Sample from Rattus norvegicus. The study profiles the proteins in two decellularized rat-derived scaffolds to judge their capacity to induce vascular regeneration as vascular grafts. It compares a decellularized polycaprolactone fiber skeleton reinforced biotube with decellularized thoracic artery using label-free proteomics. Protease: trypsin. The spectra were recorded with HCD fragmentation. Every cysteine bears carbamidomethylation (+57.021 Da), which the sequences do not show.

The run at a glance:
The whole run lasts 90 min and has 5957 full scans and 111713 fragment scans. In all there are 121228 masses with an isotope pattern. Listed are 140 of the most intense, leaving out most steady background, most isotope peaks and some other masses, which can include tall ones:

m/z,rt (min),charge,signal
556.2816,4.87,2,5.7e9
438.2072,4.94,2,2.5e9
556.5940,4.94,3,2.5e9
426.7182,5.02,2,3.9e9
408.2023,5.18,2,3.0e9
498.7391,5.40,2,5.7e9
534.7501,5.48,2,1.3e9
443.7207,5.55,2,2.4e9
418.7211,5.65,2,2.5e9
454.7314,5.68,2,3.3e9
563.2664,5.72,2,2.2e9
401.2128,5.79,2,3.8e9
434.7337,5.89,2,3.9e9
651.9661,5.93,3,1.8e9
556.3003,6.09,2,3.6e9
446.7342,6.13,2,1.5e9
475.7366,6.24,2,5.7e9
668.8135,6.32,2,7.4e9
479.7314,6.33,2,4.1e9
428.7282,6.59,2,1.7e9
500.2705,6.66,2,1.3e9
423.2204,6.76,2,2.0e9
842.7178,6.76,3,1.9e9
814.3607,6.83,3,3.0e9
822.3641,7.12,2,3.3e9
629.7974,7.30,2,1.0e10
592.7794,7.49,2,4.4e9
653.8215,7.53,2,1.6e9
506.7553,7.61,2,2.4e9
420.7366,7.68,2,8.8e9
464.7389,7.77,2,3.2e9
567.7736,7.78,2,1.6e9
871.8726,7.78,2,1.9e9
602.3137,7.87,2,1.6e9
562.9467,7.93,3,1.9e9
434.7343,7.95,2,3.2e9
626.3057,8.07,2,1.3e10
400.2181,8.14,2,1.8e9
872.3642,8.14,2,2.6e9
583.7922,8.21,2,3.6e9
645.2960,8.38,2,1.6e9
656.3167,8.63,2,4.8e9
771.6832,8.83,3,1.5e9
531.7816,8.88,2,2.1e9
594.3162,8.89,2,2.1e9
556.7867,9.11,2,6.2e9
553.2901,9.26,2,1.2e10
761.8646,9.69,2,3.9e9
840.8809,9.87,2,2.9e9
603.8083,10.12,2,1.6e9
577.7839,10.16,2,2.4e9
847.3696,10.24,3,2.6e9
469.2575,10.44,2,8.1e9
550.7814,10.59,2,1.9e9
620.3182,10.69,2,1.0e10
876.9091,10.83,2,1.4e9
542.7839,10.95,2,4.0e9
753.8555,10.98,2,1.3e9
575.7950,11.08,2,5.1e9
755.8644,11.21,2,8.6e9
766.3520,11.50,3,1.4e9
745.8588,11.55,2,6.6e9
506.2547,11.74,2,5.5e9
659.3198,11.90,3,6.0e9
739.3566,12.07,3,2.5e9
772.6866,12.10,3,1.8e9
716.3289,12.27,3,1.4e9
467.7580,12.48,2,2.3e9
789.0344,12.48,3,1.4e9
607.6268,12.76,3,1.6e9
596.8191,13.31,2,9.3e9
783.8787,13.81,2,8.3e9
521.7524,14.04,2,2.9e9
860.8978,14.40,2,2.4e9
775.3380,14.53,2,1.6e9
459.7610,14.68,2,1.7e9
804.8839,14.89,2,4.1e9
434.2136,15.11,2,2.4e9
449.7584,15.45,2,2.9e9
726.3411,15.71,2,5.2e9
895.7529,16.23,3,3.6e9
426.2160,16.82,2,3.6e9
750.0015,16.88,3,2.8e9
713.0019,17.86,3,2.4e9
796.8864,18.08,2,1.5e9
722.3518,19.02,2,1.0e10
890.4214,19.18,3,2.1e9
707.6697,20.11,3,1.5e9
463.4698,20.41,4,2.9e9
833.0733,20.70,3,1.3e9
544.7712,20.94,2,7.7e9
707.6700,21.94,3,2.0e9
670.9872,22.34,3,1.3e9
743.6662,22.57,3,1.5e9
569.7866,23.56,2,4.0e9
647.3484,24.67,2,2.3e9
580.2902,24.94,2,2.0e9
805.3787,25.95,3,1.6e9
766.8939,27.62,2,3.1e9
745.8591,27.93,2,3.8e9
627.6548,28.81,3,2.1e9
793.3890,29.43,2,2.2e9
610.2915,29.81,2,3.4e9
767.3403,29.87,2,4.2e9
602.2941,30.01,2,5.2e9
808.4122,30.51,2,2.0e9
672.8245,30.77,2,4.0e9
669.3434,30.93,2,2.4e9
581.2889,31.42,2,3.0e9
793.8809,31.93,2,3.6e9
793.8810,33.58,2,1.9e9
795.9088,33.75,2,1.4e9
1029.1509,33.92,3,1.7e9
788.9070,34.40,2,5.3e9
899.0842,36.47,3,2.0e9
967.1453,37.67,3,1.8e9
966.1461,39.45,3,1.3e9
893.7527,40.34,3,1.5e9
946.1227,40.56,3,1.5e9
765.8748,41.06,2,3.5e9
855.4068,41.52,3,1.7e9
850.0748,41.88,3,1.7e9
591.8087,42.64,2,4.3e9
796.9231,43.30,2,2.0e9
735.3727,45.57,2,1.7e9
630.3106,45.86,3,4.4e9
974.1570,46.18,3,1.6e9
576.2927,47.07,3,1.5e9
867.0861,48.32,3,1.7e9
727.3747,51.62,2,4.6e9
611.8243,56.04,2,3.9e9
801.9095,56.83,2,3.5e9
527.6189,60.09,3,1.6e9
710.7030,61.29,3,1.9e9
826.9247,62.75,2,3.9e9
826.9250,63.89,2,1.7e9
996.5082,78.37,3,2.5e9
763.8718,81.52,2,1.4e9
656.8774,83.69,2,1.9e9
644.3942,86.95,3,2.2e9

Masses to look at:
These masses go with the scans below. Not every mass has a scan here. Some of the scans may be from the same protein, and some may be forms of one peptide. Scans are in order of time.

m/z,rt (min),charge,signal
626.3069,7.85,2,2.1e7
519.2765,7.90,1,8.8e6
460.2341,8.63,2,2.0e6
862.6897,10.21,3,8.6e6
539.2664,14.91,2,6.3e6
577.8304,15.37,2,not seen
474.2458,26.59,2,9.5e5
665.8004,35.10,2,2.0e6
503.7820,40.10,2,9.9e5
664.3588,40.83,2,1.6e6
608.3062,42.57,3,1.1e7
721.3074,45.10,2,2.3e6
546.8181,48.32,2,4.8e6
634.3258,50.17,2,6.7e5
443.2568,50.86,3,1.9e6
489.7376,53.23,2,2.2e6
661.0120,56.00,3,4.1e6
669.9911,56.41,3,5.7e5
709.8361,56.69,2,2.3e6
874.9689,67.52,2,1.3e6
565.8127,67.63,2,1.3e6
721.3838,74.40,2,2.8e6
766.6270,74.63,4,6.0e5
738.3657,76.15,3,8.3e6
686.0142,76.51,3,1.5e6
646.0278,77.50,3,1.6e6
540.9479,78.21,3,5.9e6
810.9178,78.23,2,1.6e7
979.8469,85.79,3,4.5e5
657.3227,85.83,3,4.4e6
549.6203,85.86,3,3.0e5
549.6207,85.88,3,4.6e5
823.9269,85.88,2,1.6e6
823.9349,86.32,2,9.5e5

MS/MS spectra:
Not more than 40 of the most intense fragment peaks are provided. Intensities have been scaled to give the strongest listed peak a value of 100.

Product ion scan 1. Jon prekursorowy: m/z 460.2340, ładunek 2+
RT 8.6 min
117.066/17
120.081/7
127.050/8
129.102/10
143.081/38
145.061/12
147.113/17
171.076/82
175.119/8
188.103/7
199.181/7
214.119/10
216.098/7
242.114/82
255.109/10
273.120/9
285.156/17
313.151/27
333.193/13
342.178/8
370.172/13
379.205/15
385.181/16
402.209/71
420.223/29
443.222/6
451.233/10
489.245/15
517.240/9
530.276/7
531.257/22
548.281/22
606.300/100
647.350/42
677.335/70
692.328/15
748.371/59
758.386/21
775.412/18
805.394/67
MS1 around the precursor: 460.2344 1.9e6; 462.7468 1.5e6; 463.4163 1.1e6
Peak labels:
117.066,a2
127.050,b2-H2O
129.102,y1-H2O
145.061,b2
147.113,y1
255.109,b3-H2O
273.120,b3
333.193,y2
379.205,y6-H2O^2+
402.209,y3-H2O
420.223,y3
451.233,precursor-H2O^2+
530.276,y4-H2O
531.257,y4-NH3
548.281,y4
647.350,y5
758.386,y6-NH3
775.412,y6
Match: GSQVQSWK - 99%

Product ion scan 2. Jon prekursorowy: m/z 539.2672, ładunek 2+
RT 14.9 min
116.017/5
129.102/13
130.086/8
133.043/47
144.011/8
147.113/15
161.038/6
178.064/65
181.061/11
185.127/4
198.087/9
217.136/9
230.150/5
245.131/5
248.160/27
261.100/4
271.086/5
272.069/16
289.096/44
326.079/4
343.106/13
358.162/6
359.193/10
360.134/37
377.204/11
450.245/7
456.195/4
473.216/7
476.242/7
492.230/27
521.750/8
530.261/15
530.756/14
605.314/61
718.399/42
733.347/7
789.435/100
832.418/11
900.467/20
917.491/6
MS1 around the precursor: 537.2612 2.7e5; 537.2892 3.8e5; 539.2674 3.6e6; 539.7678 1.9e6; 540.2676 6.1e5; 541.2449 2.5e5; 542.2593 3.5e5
Peak labels:
129.102,y1-H2O
130.086,y1-NH3
133.043,a1
147.113,y1
185.127,AI internal
230.150,y2-H2O
248.160,y2
261.100,a2
271.086,b2-H2O
272.069,b2-NH3
289.096,b2
343.106,b3-NH3
358.162,LDE internal
359.193,y3-H2O
360.134,b3
377.204,y3
450.245,y8-H2O^2+
456.195,b4-NH3
473.216,b4
492.230,y4
530.261,precursor-H2O^2+
530.756,precursor-NH3^2+
605.314,y5
718.399,y6
789.435,y7
900.467,y8-NH3
917.491,y8
Match: CQAILDETK - 99%

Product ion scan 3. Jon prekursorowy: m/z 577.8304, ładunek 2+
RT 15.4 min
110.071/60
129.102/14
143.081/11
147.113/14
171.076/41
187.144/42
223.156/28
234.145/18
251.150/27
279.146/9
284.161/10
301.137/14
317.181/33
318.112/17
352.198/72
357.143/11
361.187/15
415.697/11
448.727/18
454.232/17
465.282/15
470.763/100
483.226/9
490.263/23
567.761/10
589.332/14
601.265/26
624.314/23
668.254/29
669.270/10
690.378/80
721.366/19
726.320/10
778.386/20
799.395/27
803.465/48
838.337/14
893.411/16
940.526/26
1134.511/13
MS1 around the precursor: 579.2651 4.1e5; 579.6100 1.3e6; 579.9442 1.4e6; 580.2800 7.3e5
Peak labels:
110.071,imm(H)
129.102,y1-H2O
147.113,y1
187.144,a2
223.156,IH-CO internal
234.145,y2
251.150,IH internal
352.198,b3
465.282,b4
470.763,y9^2+
490.263,y5
589.332,y6
690.378,y7
803.465,y8
940.526,y9
Match: TIHITVGAQSK - 99%

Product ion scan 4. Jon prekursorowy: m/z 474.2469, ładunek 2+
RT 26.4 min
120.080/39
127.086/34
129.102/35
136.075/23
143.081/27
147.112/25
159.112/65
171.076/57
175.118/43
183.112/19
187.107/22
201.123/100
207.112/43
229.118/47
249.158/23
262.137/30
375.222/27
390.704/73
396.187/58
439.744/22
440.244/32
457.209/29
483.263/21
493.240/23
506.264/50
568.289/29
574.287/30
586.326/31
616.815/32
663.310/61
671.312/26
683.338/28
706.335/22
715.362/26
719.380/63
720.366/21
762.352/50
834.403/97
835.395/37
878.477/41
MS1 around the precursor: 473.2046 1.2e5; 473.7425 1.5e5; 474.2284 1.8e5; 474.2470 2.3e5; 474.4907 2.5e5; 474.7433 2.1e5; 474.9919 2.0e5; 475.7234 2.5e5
Peak labels:
129.102,y1-H2O
147.112,y1
201.123,a2
229.118,b2
262.137,y2
375.222,y3
506.264,y4
719.380,y6
834.403,y7
Match: LDNVMLDK - 99%

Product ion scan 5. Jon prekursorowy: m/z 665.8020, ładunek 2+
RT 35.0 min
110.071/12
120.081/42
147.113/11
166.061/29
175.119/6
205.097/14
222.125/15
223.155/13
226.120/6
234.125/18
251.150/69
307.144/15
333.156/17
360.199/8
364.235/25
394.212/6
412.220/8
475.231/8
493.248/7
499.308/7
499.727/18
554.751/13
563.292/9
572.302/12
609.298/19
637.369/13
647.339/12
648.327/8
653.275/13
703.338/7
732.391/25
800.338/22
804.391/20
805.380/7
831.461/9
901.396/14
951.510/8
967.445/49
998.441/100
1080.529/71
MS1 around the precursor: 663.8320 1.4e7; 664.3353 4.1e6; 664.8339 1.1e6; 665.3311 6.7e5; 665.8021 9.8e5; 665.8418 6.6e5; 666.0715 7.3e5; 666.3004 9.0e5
Peak labels:
120.081,imm(F)
147.113,y1
205.097,b2
307.144,y2
333.156,b3
475.231,y4-H2O
493.248,y4
499.727,y8^2+
554.751,y9-H2O^2+
653.275,y5
800.338,y6
901.396,y7
998.441,y8
Match: FGQPTFCSVCK - 99%

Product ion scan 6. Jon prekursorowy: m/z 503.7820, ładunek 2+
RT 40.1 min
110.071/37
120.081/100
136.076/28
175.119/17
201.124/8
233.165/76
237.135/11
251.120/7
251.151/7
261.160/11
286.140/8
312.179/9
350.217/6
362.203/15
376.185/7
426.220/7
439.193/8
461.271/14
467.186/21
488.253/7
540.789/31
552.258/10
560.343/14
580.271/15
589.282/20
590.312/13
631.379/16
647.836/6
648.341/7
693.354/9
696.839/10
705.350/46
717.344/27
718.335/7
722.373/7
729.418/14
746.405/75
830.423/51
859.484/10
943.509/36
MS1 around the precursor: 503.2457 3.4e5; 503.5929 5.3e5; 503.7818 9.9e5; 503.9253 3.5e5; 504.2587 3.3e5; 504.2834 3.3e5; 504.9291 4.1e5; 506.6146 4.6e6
Peak labels:
120.081,imm(F)
233.165,a2
261.160,b2
286.140,DAV internal
362.203,y3
376.185,b3
461.271,y4
560.343,y5
631.379,y6
746.405,y7
859.484,y8
Match: FLDAVVNTK - 99%

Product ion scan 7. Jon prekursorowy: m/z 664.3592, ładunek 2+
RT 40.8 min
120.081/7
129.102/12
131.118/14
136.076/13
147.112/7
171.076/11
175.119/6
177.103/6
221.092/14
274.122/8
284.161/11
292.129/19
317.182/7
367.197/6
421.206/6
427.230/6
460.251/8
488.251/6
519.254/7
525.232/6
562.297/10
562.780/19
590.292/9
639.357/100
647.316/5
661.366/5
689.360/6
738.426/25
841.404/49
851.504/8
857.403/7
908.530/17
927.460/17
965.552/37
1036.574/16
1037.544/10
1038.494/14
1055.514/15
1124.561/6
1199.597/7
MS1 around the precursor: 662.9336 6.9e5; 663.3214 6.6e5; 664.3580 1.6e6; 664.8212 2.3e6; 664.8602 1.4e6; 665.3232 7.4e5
Peak labels:
136.076,imm(Y)
175.119,y1
221.092,b2
274.122,b3-H2O
292.129,b3
562.297,a7
590.292,b7
639.357,y7
661.366,a8
689.360,b8
738.426,y8
851.504,y9
908.530,y10
965.552,y11
Match: YGAAGGLVPGGPGVR - 99%

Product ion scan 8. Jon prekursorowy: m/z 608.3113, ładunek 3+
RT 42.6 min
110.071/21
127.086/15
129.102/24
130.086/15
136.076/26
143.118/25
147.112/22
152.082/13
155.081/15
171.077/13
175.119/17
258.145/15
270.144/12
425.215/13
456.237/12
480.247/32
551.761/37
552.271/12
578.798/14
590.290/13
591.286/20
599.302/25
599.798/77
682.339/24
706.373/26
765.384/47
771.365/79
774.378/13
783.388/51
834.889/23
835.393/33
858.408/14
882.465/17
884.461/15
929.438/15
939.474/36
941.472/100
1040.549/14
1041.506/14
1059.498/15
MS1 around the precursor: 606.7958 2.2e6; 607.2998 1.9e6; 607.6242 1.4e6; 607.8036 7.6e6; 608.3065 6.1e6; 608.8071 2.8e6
Peak labels:
129.102,y1-H2O
130.086,y1-NH3
136.076,imm(Y)
147.112,y1
258.145,y2-H2O
456.237,b4
480.247,y4
590.290,y5-H2O
591.286,y5-NH3
599.302,b11-H2O^2+
599.798,b11-NH3^2+
682.339,b6
765.384,b7-H2O
771.365,y6
774.378,b14^2+
783.388,b7
882.465,b8
884.461,y7
939.474,b9
941.472,y8
1040.549,y9
Match: KPETPETVGIYQGFEK - 99%

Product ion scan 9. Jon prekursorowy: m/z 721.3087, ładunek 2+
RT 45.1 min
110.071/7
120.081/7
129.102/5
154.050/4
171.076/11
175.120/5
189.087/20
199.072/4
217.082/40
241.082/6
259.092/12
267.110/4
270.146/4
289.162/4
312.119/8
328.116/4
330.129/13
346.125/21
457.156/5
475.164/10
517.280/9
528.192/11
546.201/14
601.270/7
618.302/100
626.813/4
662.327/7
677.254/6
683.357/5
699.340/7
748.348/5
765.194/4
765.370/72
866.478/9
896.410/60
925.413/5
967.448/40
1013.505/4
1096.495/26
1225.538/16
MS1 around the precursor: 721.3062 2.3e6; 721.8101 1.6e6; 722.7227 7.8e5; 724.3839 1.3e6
Peak labels:
120.081,imm(F)
175.120,y1
189.087,a2
199.072,b2-H2O
217.082,b2
241.082,EE-H2O internal
259.092,EE internal
289.162,y2
312.119,EEA-H2O internal
328.116,b3-H2O
330.129,EEA internal
346.125,b3
457.156,b4-H2O
475.164,b4
528.192,b5-H2O
546.201,b5
601.270,y5-NH3
618.302,y5
748.348,y6-NH3
765.370,y6
896.410,y7
967.448,y8
1096.495,y9
1225.538,y10
Match: SEEEAMFPTMNR - 99%

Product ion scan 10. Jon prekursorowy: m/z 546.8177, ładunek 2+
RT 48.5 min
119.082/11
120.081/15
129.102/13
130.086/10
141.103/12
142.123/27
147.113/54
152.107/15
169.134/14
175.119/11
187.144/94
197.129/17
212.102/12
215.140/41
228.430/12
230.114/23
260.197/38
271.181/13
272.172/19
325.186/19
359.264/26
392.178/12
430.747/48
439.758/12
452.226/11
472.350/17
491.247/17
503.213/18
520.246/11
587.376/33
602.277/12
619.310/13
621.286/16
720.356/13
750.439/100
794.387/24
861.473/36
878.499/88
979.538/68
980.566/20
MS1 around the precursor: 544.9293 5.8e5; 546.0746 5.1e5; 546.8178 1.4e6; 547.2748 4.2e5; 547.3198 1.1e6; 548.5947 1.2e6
Peak labels:
129.102,y1-H2O
130.086,y1-NH3
147.113,y1
187.144,a2
197.129,b2-H2O
212.102,TQ-H2O internal
215.140,b2
230.114,TQ internal
260.197,y2
325.186,b3-H2O
359.264,y3
392.178,YDI internal
430.747,y7-H2O^2+
472.350,y4
491.247,YDIV internal
587.376,y5
621.286,b5
750.439,y6
861.473,y7-NH3
878.499,y7
979.538,y8
Match: LTQYDIVIK - 99%

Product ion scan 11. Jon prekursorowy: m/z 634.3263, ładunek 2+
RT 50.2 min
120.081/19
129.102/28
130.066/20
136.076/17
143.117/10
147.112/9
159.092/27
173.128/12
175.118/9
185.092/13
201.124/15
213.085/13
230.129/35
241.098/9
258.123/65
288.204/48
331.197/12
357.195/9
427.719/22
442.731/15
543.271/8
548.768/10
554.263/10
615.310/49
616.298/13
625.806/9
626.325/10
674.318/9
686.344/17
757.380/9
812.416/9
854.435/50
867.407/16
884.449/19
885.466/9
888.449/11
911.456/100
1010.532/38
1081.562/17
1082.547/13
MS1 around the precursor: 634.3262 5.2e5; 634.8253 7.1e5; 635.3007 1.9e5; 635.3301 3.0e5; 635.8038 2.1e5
Peak labels:
159.092,imm(W)
175.118,y1
185.092,PD-CO internal
213.085,PD internal
230.129,a2
258.123,b2
288.204,y2
357.195,b3
427.719,y8^2+
615.310,y5
625.806,precursor-NH3^2+
686.344,y6
757.380,y7
854.435,y8
911.456,y9
1010.532,y10
1081.562,y11
Match: WAVGPAAPDDIR - 99%

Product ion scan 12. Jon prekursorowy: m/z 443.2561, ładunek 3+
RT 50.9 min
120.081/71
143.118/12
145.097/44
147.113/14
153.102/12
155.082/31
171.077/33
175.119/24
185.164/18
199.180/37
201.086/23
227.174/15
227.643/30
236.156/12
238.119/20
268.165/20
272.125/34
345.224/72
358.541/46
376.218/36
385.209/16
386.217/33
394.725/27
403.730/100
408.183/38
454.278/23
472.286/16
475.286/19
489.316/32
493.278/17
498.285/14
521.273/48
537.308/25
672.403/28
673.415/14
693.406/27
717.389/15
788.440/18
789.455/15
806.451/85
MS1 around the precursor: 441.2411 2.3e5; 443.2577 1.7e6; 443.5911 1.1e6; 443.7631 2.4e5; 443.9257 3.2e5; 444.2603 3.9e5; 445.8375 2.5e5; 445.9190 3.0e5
Peak labels:
147.113,y1
199.180,a2
227.174,b2
376.218,y3
475.286,y4
498.285,b5
717.389,y6
Match: LLAEALNQVTQK - 90%

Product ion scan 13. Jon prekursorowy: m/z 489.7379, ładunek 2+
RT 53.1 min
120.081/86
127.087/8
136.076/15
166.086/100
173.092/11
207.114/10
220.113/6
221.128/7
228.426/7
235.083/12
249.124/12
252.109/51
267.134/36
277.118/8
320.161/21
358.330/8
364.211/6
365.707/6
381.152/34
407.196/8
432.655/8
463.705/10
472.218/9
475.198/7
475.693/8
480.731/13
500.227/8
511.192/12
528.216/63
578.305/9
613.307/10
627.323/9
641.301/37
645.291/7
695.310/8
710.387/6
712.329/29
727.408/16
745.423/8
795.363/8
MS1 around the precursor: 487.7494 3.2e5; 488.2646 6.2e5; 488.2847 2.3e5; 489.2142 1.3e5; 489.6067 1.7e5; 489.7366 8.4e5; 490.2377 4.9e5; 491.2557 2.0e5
Peak labels:
120.081,imm(F)
166.086,y1
173.092,AT internal
235.083,b2-NH3
249.124,y2-H2O
252.109,b2
267.134,y2
277.118,EF internal
320.161,y3-H2O
381.152,b3
407.196,b7^2+
480.731,precursor-H2O^2+
500.227,a4
511.192,b4-NH3
528.216,b4
613.307,a5
641.301,b5
695.310,b6-NH3
712.329,b6
795.363,b7-H2O
Match: NHEFIATF - 99%

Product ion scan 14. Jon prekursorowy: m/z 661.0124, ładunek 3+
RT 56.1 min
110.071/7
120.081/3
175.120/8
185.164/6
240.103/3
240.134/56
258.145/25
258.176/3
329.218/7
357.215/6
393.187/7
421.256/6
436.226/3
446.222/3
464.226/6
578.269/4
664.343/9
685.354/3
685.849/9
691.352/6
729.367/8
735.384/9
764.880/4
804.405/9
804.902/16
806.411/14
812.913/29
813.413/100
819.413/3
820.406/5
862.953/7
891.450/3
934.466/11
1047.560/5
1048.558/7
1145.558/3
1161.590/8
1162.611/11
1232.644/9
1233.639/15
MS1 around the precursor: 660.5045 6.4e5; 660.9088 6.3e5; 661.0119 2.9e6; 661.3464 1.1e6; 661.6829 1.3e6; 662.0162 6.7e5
Peak labels:
110.071,imm(H)
120.081,imm(F)
175.120,y1
240.134,b3-H2O
258.145,b3
329.218,a4
357.215,b4
393.187,PASH internal
421.256,y3
464.226,PASHA internal
578.269,PASHAN internal
664.343,y5
685.354,y12^2+
735.384,y6
804.405,y15-NH3^2+
804.902,y15-NH3^2+ iso1
806.411,y7
812.913,y15^2+
934.466,b10
1047.560,b11
1161.590,y10
1232.644,y11
Match: GSLVPASHANLQAAQDFVR - 99%

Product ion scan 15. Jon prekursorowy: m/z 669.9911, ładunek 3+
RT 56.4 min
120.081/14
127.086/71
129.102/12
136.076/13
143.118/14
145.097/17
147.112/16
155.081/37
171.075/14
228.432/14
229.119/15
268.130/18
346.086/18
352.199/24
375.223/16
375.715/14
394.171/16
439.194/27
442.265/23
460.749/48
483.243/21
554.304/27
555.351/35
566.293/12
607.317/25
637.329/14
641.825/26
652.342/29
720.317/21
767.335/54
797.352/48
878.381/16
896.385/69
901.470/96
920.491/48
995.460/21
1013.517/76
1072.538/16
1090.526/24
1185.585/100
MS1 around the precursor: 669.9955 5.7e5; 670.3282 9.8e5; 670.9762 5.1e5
Peak labels:
129.102,y1-H2O
147.112,y1
346.086,DDD internal
375.223,y3
442.265,b4
555.351,b5
607.317,y5
767.335,y6
878.381,y7-H2O
896.385,y7
995.460,y8
1013.517,b9
Match: KDVVLIDDDVECTMVEK - 99%

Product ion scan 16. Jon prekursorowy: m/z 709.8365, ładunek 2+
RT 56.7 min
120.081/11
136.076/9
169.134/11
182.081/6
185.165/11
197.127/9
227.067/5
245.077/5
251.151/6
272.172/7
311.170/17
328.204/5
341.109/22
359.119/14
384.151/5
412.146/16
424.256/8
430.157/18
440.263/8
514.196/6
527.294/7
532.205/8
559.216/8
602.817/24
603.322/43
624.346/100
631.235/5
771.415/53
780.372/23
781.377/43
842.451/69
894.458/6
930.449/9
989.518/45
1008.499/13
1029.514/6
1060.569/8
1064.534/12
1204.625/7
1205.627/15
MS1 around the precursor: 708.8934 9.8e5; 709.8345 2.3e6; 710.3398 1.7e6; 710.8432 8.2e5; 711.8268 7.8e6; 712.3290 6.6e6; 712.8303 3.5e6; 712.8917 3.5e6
Peak labels:
120.081,imm(F)
227.067,b2-H2O
245.077,b2
272.172,y2
341.109,b3-H2O
359.119,b3
412.146,b4-H2O
430.157,b4
440.263,y4
527.294,y5
559.216,b5-H2O
624.346,y6
631.235,b6-NH3
771.415,y7
842.451,y8
989.518,y9
1060.569,y10
Match: EDNAFAFPSPAPR - 99%

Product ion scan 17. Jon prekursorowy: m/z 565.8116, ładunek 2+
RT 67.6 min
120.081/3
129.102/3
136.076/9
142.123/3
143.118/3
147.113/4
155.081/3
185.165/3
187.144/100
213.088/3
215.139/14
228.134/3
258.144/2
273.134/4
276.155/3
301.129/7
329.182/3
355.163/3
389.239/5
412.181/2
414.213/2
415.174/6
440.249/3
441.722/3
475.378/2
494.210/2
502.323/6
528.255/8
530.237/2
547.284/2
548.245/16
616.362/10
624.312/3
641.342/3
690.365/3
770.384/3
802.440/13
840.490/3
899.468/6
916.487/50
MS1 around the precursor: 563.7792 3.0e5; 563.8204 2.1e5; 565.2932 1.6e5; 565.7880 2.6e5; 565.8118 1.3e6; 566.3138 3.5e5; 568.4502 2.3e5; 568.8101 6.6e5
Peak labels:
129.102,y1-H2O
147.113,y1
187.144,a2
215.139,b2
228.134,IN internal
258.144,y2-H2O
273.134,NW-CO internal
276.155,y2
301.129,NW internal
329.182,b3
389.239,y3
414.213,INW internal
415.174,NWN internal
502.323,y4
528.255,INWN internal
616.362,y5
802.440,y6
899.468,y7-NH3
916.487,y7
Match: TINWNLLEK - 99%

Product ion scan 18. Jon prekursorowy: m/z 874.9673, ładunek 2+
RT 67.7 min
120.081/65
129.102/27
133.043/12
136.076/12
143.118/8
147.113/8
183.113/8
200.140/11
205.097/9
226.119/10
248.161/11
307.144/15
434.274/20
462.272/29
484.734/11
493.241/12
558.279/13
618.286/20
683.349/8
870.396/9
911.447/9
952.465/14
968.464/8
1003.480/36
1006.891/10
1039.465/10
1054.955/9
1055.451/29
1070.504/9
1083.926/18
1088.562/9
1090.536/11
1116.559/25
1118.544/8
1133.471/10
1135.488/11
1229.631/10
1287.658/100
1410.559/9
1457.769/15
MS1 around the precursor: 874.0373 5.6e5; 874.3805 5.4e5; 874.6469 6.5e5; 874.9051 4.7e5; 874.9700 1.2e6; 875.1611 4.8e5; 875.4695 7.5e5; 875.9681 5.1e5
Peak labels:
129.102,y1-H2O
133.043,imm(C(cam))
136.076,imm(Y)
147.113,y1
248.161,y2
434.274,a4
462.272,b4
1287.658,y11
1457.769,y13
Match: KYGIPLCQAILDETK - 90%

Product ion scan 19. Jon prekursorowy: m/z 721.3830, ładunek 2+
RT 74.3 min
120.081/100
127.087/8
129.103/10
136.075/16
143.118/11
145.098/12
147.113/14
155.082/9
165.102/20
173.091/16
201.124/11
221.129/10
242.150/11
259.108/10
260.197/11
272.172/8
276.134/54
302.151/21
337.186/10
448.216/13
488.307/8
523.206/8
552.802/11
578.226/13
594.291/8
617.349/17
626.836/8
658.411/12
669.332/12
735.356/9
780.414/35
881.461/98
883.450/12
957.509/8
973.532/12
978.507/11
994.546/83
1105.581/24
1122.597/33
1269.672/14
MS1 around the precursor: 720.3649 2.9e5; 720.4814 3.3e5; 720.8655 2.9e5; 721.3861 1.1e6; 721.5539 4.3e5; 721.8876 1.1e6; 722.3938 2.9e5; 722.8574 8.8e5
Peak labels:
120.081,imm(F)
129.103,y1-H2O
136.075,imm(Y)
145.098,a2
147.113,y1
155.082,b2-H2O
173.091,b2
242.150,QL internal
260.197,y2
276.134,FQ internal
302.151,b3-H2O
448.216,b4
488.307,y4
523.206,TYEE internal
552.802,y9-H2O^2+
617.349,y5
780.414,y6
881.461,y7
994.546,y8
1105.581,y9-NH3
1122.597,y9
1269.672,y10
Match: ATFQLTYEEVLK - 99%

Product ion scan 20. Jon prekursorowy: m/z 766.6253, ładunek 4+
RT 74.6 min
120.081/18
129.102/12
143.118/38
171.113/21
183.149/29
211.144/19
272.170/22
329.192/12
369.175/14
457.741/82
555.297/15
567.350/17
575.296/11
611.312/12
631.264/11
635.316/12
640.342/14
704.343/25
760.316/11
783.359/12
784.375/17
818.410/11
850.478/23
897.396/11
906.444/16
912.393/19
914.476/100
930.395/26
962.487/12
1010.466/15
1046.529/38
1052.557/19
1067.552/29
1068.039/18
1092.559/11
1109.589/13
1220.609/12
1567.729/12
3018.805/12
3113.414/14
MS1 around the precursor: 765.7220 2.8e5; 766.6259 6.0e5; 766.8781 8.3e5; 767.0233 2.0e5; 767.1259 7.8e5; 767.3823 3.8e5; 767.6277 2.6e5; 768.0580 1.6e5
Peak labels:
143.118,a2
171.113,b2
183.149,PI-CO internal
211.144,PI internal
272.170,y2
329.192,y3
369.175,b4-H2O
457.741,y8^2+
567.350,PIIDK internal
575.296,y5
631.264,b6
640.342,y6-CH4SO
704.343,y6
783.359,b8-H2O
784.375,y14^2+
850.478,y8-CH4SO
912.393,b9-H2O
914.476,y8
930.395,b9
962.487,y17^2+
1067.552,y19^2+
1567.729,y14
Match: GLTDEDGLEPIIDKPPEDSQPLEM(+15.99)VGPR - 90%

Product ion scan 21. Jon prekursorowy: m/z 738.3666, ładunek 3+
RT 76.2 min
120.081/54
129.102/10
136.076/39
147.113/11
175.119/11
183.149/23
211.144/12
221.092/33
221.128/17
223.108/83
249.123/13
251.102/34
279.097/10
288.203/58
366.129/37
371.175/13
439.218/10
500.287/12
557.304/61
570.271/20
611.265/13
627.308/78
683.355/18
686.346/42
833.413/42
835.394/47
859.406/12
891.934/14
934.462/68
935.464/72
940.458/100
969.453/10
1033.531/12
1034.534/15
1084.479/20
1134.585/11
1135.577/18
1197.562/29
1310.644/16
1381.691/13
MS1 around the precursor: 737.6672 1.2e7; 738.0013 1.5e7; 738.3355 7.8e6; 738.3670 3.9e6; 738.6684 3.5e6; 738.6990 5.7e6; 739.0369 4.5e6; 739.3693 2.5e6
Peak labels:
129.102,y1-H2O
136.076,imm(Y)
147.113,y1
221.092,b2
371.175,PLC internal
439.218,y3
570.271,PLCQA internal
611.265,y5
627.308,y16^3+
683.355,PLCQAI internal
835.394,y14^2+
891.934,y15^2+
940.458,y16^2+
969.453,y8
1084.479,y9
1197.562,y10
1310.644,y11
1381.691,y12
Match: YGIPLCQAILDETKGDYEK - 99%

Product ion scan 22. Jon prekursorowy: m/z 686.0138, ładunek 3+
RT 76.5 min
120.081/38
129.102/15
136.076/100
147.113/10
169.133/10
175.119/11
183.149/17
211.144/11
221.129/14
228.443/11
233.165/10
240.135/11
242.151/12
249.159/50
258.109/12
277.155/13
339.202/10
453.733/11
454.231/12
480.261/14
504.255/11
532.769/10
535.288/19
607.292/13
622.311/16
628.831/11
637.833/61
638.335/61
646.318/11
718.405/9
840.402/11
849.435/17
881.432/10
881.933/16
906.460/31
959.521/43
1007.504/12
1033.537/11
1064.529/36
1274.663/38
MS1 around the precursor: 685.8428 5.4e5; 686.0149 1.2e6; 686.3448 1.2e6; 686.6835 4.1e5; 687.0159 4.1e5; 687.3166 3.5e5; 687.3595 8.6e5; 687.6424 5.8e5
Peak labels:
120.081,imm(F)
136.076,imm(Y)
175.119,y1
183.149,PL-CO internal
211.144,PL internal
242.151,LQ internal
249.159,a2
258.109,QE internal
277.155,b2
453.733,y8^2+
504.255,y9^2+
532.769,y10^2+
622.311,y4
628.831,y12-H2O^2+
637.833,y12^2+
638.335,y12^2+ iso1
849.435,y7
881.432,y16-H2O^2+
881.933,y16-NH3^2+
906.460,y8
1007.504,y9
1064.529,y10
1274.663,y12
Match: YLQEFTPLGTGGGLYHFR - 90%

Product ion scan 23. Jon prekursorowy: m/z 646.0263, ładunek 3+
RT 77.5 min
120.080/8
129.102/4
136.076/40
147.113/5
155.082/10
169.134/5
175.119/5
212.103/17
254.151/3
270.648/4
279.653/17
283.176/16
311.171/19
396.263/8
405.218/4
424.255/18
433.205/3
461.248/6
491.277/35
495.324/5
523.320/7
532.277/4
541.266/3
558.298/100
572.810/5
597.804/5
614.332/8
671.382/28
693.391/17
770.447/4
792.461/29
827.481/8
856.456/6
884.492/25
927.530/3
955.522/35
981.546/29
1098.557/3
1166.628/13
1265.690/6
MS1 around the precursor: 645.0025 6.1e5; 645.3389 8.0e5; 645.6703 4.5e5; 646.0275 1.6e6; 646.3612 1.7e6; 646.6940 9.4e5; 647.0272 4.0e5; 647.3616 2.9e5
Peak labels:
136.076,imm(Y)
155.082,PG internal
169.134,a2
175.119,y1
212.103,PGG internal
254.151,b3
270.648,y6-H2O^2+
279.653,y6^2+
311.171,PGVG internal
424.255,PGVGL internal
433.205,P(+15.99)GVY internal
461.248,y5
491.277,y11^2+
495.324,a6
523.320,b6
541.266,y6-NH3
558.298,y6
572.810,y12^2+
671.382,y7
693.391,b8
770.447,y8
792.461,b9
827.481,y9
884.492,y10
927.530,a10
955.522,b10
981.546,y11
1166.628,b13
1265.690,b14
Match: VPGVGLP(+15.99)GVYPGGVLPGTGAR - 70%

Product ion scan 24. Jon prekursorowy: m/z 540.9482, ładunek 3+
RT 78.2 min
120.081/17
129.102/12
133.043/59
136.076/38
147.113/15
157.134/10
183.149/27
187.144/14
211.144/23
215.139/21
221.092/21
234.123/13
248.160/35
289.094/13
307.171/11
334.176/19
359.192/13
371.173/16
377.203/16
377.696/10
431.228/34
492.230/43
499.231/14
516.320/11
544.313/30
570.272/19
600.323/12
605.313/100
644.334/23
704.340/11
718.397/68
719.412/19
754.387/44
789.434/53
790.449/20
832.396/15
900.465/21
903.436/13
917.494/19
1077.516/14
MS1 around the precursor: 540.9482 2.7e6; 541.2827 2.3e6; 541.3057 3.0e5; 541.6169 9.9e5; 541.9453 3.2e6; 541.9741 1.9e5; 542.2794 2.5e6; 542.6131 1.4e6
Against scan 18, this peptide measures about 128.10 Da lighter. Shared peaks include that scan's y1 and y2. Moved by the same mass: that scan's b4 to 334.176 (b3 here).
Peak labels:
129.102,y1-H2O
133.043,imm(C(cam))
136.076,imm(Y)
147.113,y1
183.149,IP-CO internal
211.144,IP internal
221.092,b2
248.160,y2
289.094,CQ internal
334.176,b3
359.192,y3-H2O
371.173,PLC internal
377.203,y3
431.228,b4
492.230,y4
499.231,PLCQ internal
516.320,a5
544.313,b5
570.272,PLCQA internal
605.313,y5
644.334,y11^2+
704.340,b6
718.397,y6
789.434,y7
832.396,b7
900.465,y8-NH3
903.436,b8
917.494,y8
1077.516,y9
Match: YGIPLCQAILDETK - 99%

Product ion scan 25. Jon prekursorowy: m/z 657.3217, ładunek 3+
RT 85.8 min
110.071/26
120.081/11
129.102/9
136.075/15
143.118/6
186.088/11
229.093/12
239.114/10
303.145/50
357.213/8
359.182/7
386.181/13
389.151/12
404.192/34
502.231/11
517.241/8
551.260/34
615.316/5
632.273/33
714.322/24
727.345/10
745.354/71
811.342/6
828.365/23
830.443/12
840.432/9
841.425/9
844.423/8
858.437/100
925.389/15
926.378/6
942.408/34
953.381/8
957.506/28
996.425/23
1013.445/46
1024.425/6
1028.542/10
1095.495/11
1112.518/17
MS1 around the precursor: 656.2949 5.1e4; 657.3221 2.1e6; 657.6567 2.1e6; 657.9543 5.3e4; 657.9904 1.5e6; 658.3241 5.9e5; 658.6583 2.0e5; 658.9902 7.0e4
Peak labels:
110.071,imm(H)
120.081,imm(F)
136.075,imm(Y)
186.088,AN internal
229.093,NN internal
239.114,TH internal
303.145,y2
357.213,b3
386.181,y3-H2O
389.151,LCD internal
404.192,y3
502.231,LCDL internal
517.241,b4
551.260,y4
632.273,b5
714.322,y5
745.354,b6
811.342,y6-NH3
828.365,y6
830.443,a7
840.432,b7-H2O
858.437,b7
925.389,y7-NH3
942.408,y7
957.506,b8
996.425,y8-NH3
1013.445,y8
1028.542,b9
1095.495,y9-NH3
1112.518,y9
Match: DKLCDLLVANNYFTHF - 98%

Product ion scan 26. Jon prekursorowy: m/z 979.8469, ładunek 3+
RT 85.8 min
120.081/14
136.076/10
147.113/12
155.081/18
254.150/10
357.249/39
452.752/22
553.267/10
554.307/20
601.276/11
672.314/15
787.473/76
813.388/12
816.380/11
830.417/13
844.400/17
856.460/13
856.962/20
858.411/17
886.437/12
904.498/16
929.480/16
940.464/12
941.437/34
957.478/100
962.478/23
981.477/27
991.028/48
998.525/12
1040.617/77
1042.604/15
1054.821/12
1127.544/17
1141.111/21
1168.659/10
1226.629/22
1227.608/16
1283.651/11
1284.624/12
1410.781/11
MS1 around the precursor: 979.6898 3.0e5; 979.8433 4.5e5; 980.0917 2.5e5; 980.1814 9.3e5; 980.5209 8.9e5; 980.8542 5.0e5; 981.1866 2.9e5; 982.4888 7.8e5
Peak labels:
120.081,imm(F)
136.076,imm(Y)
147.113,y1
155.081,PG internal
254.150,b3
357.249,y3
553.267,b8
787.473,y7
844.400,b11
856.460,y17^2+
856.962,y17^2+ iso1
929.480,a12
957.478,b12
991.028,y20^2+
1040.617,y10
1127.544,b14
1168.659,y11
1226.629,b15
1283.651,b16
1410.781,y14
Match: VPGGGGGAFSGIP(+15.99)GVGPFGGQQPGVPLGYPIK - 40%

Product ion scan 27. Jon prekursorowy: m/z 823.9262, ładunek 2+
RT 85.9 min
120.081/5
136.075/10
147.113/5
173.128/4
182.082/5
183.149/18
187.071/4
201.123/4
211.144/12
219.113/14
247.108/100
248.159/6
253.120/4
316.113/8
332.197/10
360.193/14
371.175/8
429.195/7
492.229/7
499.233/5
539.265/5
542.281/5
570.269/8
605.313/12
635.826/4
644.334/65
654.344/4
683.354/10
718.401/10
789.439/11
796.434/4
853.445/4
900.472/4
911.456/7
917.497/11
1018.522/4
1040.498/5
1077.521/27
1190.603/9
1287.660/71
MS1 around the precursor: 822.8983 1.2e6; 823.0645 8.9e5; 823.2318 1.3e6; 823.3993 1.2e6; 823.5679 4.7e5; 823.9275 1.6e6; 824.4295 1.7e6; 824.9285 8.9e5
Relative to scan 24, this peptide measures about 26.02 Da heavier. The peaks in common include scan 24's y2, y4, y5, y6, y7, y8, y9 and y11^2+. Moved by the same mass: scan 24's b2 to 247.108, b3 to 360.193.
Peak labels:
136.075,imm(Y)
147.113,y1
183.149,IP-CO internal
211.144,IP internal
219.113,a2
247.108,b2
248.159,y2
332.197,a3
360.193,b3
371.175,PLC internal
492.229,y4
499.233,PLCQ internal
539.265,y9^2+
570.269,PLCQA internal
605.313,y5
635.826,y11-NH3^2+
644.334,y11^2+
683.354,PLCQAI internal
718.401,y6
789.439,y7
900.472,y8-NH3
911.456,b8-H2O
917.497,y8
1077.521,y9
1190.603,y10
1287.660,y11
Match: (+26.02)-YGIPLCQAILDETK - 85%

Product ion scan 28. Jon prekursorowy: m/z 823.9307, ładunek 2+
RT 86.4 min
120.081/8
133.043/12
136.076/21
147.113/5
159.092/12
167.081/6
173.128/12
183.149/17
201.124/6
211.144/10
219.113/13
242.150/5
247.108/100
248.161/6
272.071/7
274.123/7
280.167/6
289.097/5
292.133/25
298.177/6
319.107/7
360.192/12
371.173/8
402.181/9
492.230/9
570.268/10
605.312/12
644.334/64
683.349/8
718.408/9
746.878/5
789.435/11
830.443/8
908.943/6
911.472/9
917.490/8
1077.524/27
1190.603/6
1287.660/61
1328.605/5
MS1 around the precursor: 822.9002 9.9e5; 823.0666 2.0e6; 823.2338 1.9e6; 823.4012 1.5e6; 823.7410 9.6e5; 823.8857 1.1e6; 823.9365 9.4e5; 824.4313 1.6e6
Same precursor as scan 27 and at about the same time. The peaks in common include that scan's y4, y5, y7, y8, y9, y10, y11 and y11^2+.
Peak labels:
133.043,imm(C(cam))
136.076,imm(Y)
147.113,y1
183.149,IP-CO internal
211.144,IP internal
219.113,a2
247.108,b2
248.161,y2
274.123,LC internal
289.097,CQ internal
360.192,b3
371.173,PLC internal
402.181,LCQ internal
492.230,y4
570.268,PLCQA internal
605.312,y5
644.334,y11^2+
789.435,y7
917.490,y8
1077.524,y9
1190.603,y10
1287.660,y11
Match: (+26.02)-YGIPLCQAILDETK - 85%

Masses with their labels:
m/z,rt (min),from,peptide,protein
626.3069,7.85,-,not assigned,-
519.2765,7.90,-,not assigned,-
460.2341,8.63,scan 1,GSQVQSWK,Itih1
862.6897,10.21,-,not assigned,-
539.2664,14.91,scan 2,CQAILDETK,Anxa1
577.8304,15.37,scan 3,TIHITVGAQSK,Itih1
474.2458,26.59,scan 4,LDNVMLDK,Prkcd
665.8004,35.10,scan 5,FGQPTFCSVCK,Prkcd
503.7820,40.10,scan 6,FLDAVVNTK,Csf2ra
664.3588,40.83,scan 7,YGAAGGLVPGGPGVR,Eln
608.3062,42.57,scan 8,KPETPETVGIYQGFEK,Prkcd
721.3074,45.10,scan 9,SEEEAMFPTMNR,Prkcd
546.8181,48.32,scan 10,LTQYDIVIK,Itih1
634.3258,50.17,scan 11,WAVGPAAPDDIR,Csf2ra
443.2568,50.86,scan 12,LLAEALNQVTQK,Prkcd
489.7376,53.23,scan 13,NHEFIATF,Prkcd
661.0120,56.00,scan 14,GSLVPASHANLQAAQDFVR,Itih1
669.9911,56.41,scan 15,KDVVLIDDDVECTMVEK,Prkcd
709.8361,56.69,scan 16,EDNAFAFPSPAPR,Csf2ra
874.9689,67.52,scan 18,KYGIPLCQAILDETK,Anxa1
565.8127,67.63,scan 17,TINWNLLEK,Prkcd
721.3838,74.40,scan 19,ATFQLTYEEVLK,Itih1
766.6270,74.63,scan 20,GLTDEDGLEPIIDKPPEDSQPLEM(+15.99)VGPR,Itih1
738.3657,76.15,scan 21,YGIPLCQAILDETKGDYEK,Anxa1
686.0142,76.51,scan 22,YLQEFTPLGTGGGLYHFR,Gmppa
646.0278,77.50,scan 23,VPGVGLP(+15.99)GVYPGGVLPGTGAR (uncertain),"Eln, if the peptide is right"
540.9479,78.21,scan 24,YGIPLCQAILDETK,Anxa1
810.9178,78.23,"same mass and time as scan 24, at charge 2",YGIPLCQAILDETK,Anxa1
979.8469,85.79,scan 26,VPGGGGGAFSGIP(+15.99)GVGPFGGQQPGVPLGYPIK (only a guess),"Eln, if the peptide is right"
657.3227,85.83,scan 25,DKLCDLLVANNYFTHF,Itih1
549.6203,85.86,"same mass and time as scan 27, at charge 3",(+26.02)-YGIPLCQAILDETK,Anxa1
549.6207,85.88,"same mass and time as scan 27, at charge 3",(+26.02)-YGIPLCQAILDETK,Anxa1
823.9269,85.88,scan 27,(+26.02)-YGIPLCQAILDETK,Anxa1
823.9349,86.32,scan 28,(+26.02)-YGIPLCQAILDETK,Anxa1

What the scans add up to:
- Scans 1, 3, 10, 14, 19, 20 and 25: 7 peptides of Inter-alpha-trypsin inhibitor heavy chain H1 (Itih1, B2RYM3). These scans cover residues 141-163, 166-174, 259-274, 328-354 and 607-634 of its 904 residues.
- Scans 2, 18, 21, 24, 27 and 28: 4 peptides of Annexin A1 (Anxa1, P07150). These scans cover residues 318-337 of its 346 residues.
- Scans 4, 5, 8, 9, 12, 13, 15 and 17: 8 peptides of Protein kinase C delta type (Prkcd, P09215). These scans cover residues 133-144, 158-176, 286-297, 301-316, 380-396, 474-481 and 603-611 of its 673 residues.
- Scans 6, 11 and 16: 3 peptides of Colony stimulating factor 2 receptor subunit alpha (Csf2ra, A0A0G2KAL6). These scans cover residues 142-153, 207-215 and 287-299 of its 394 residues.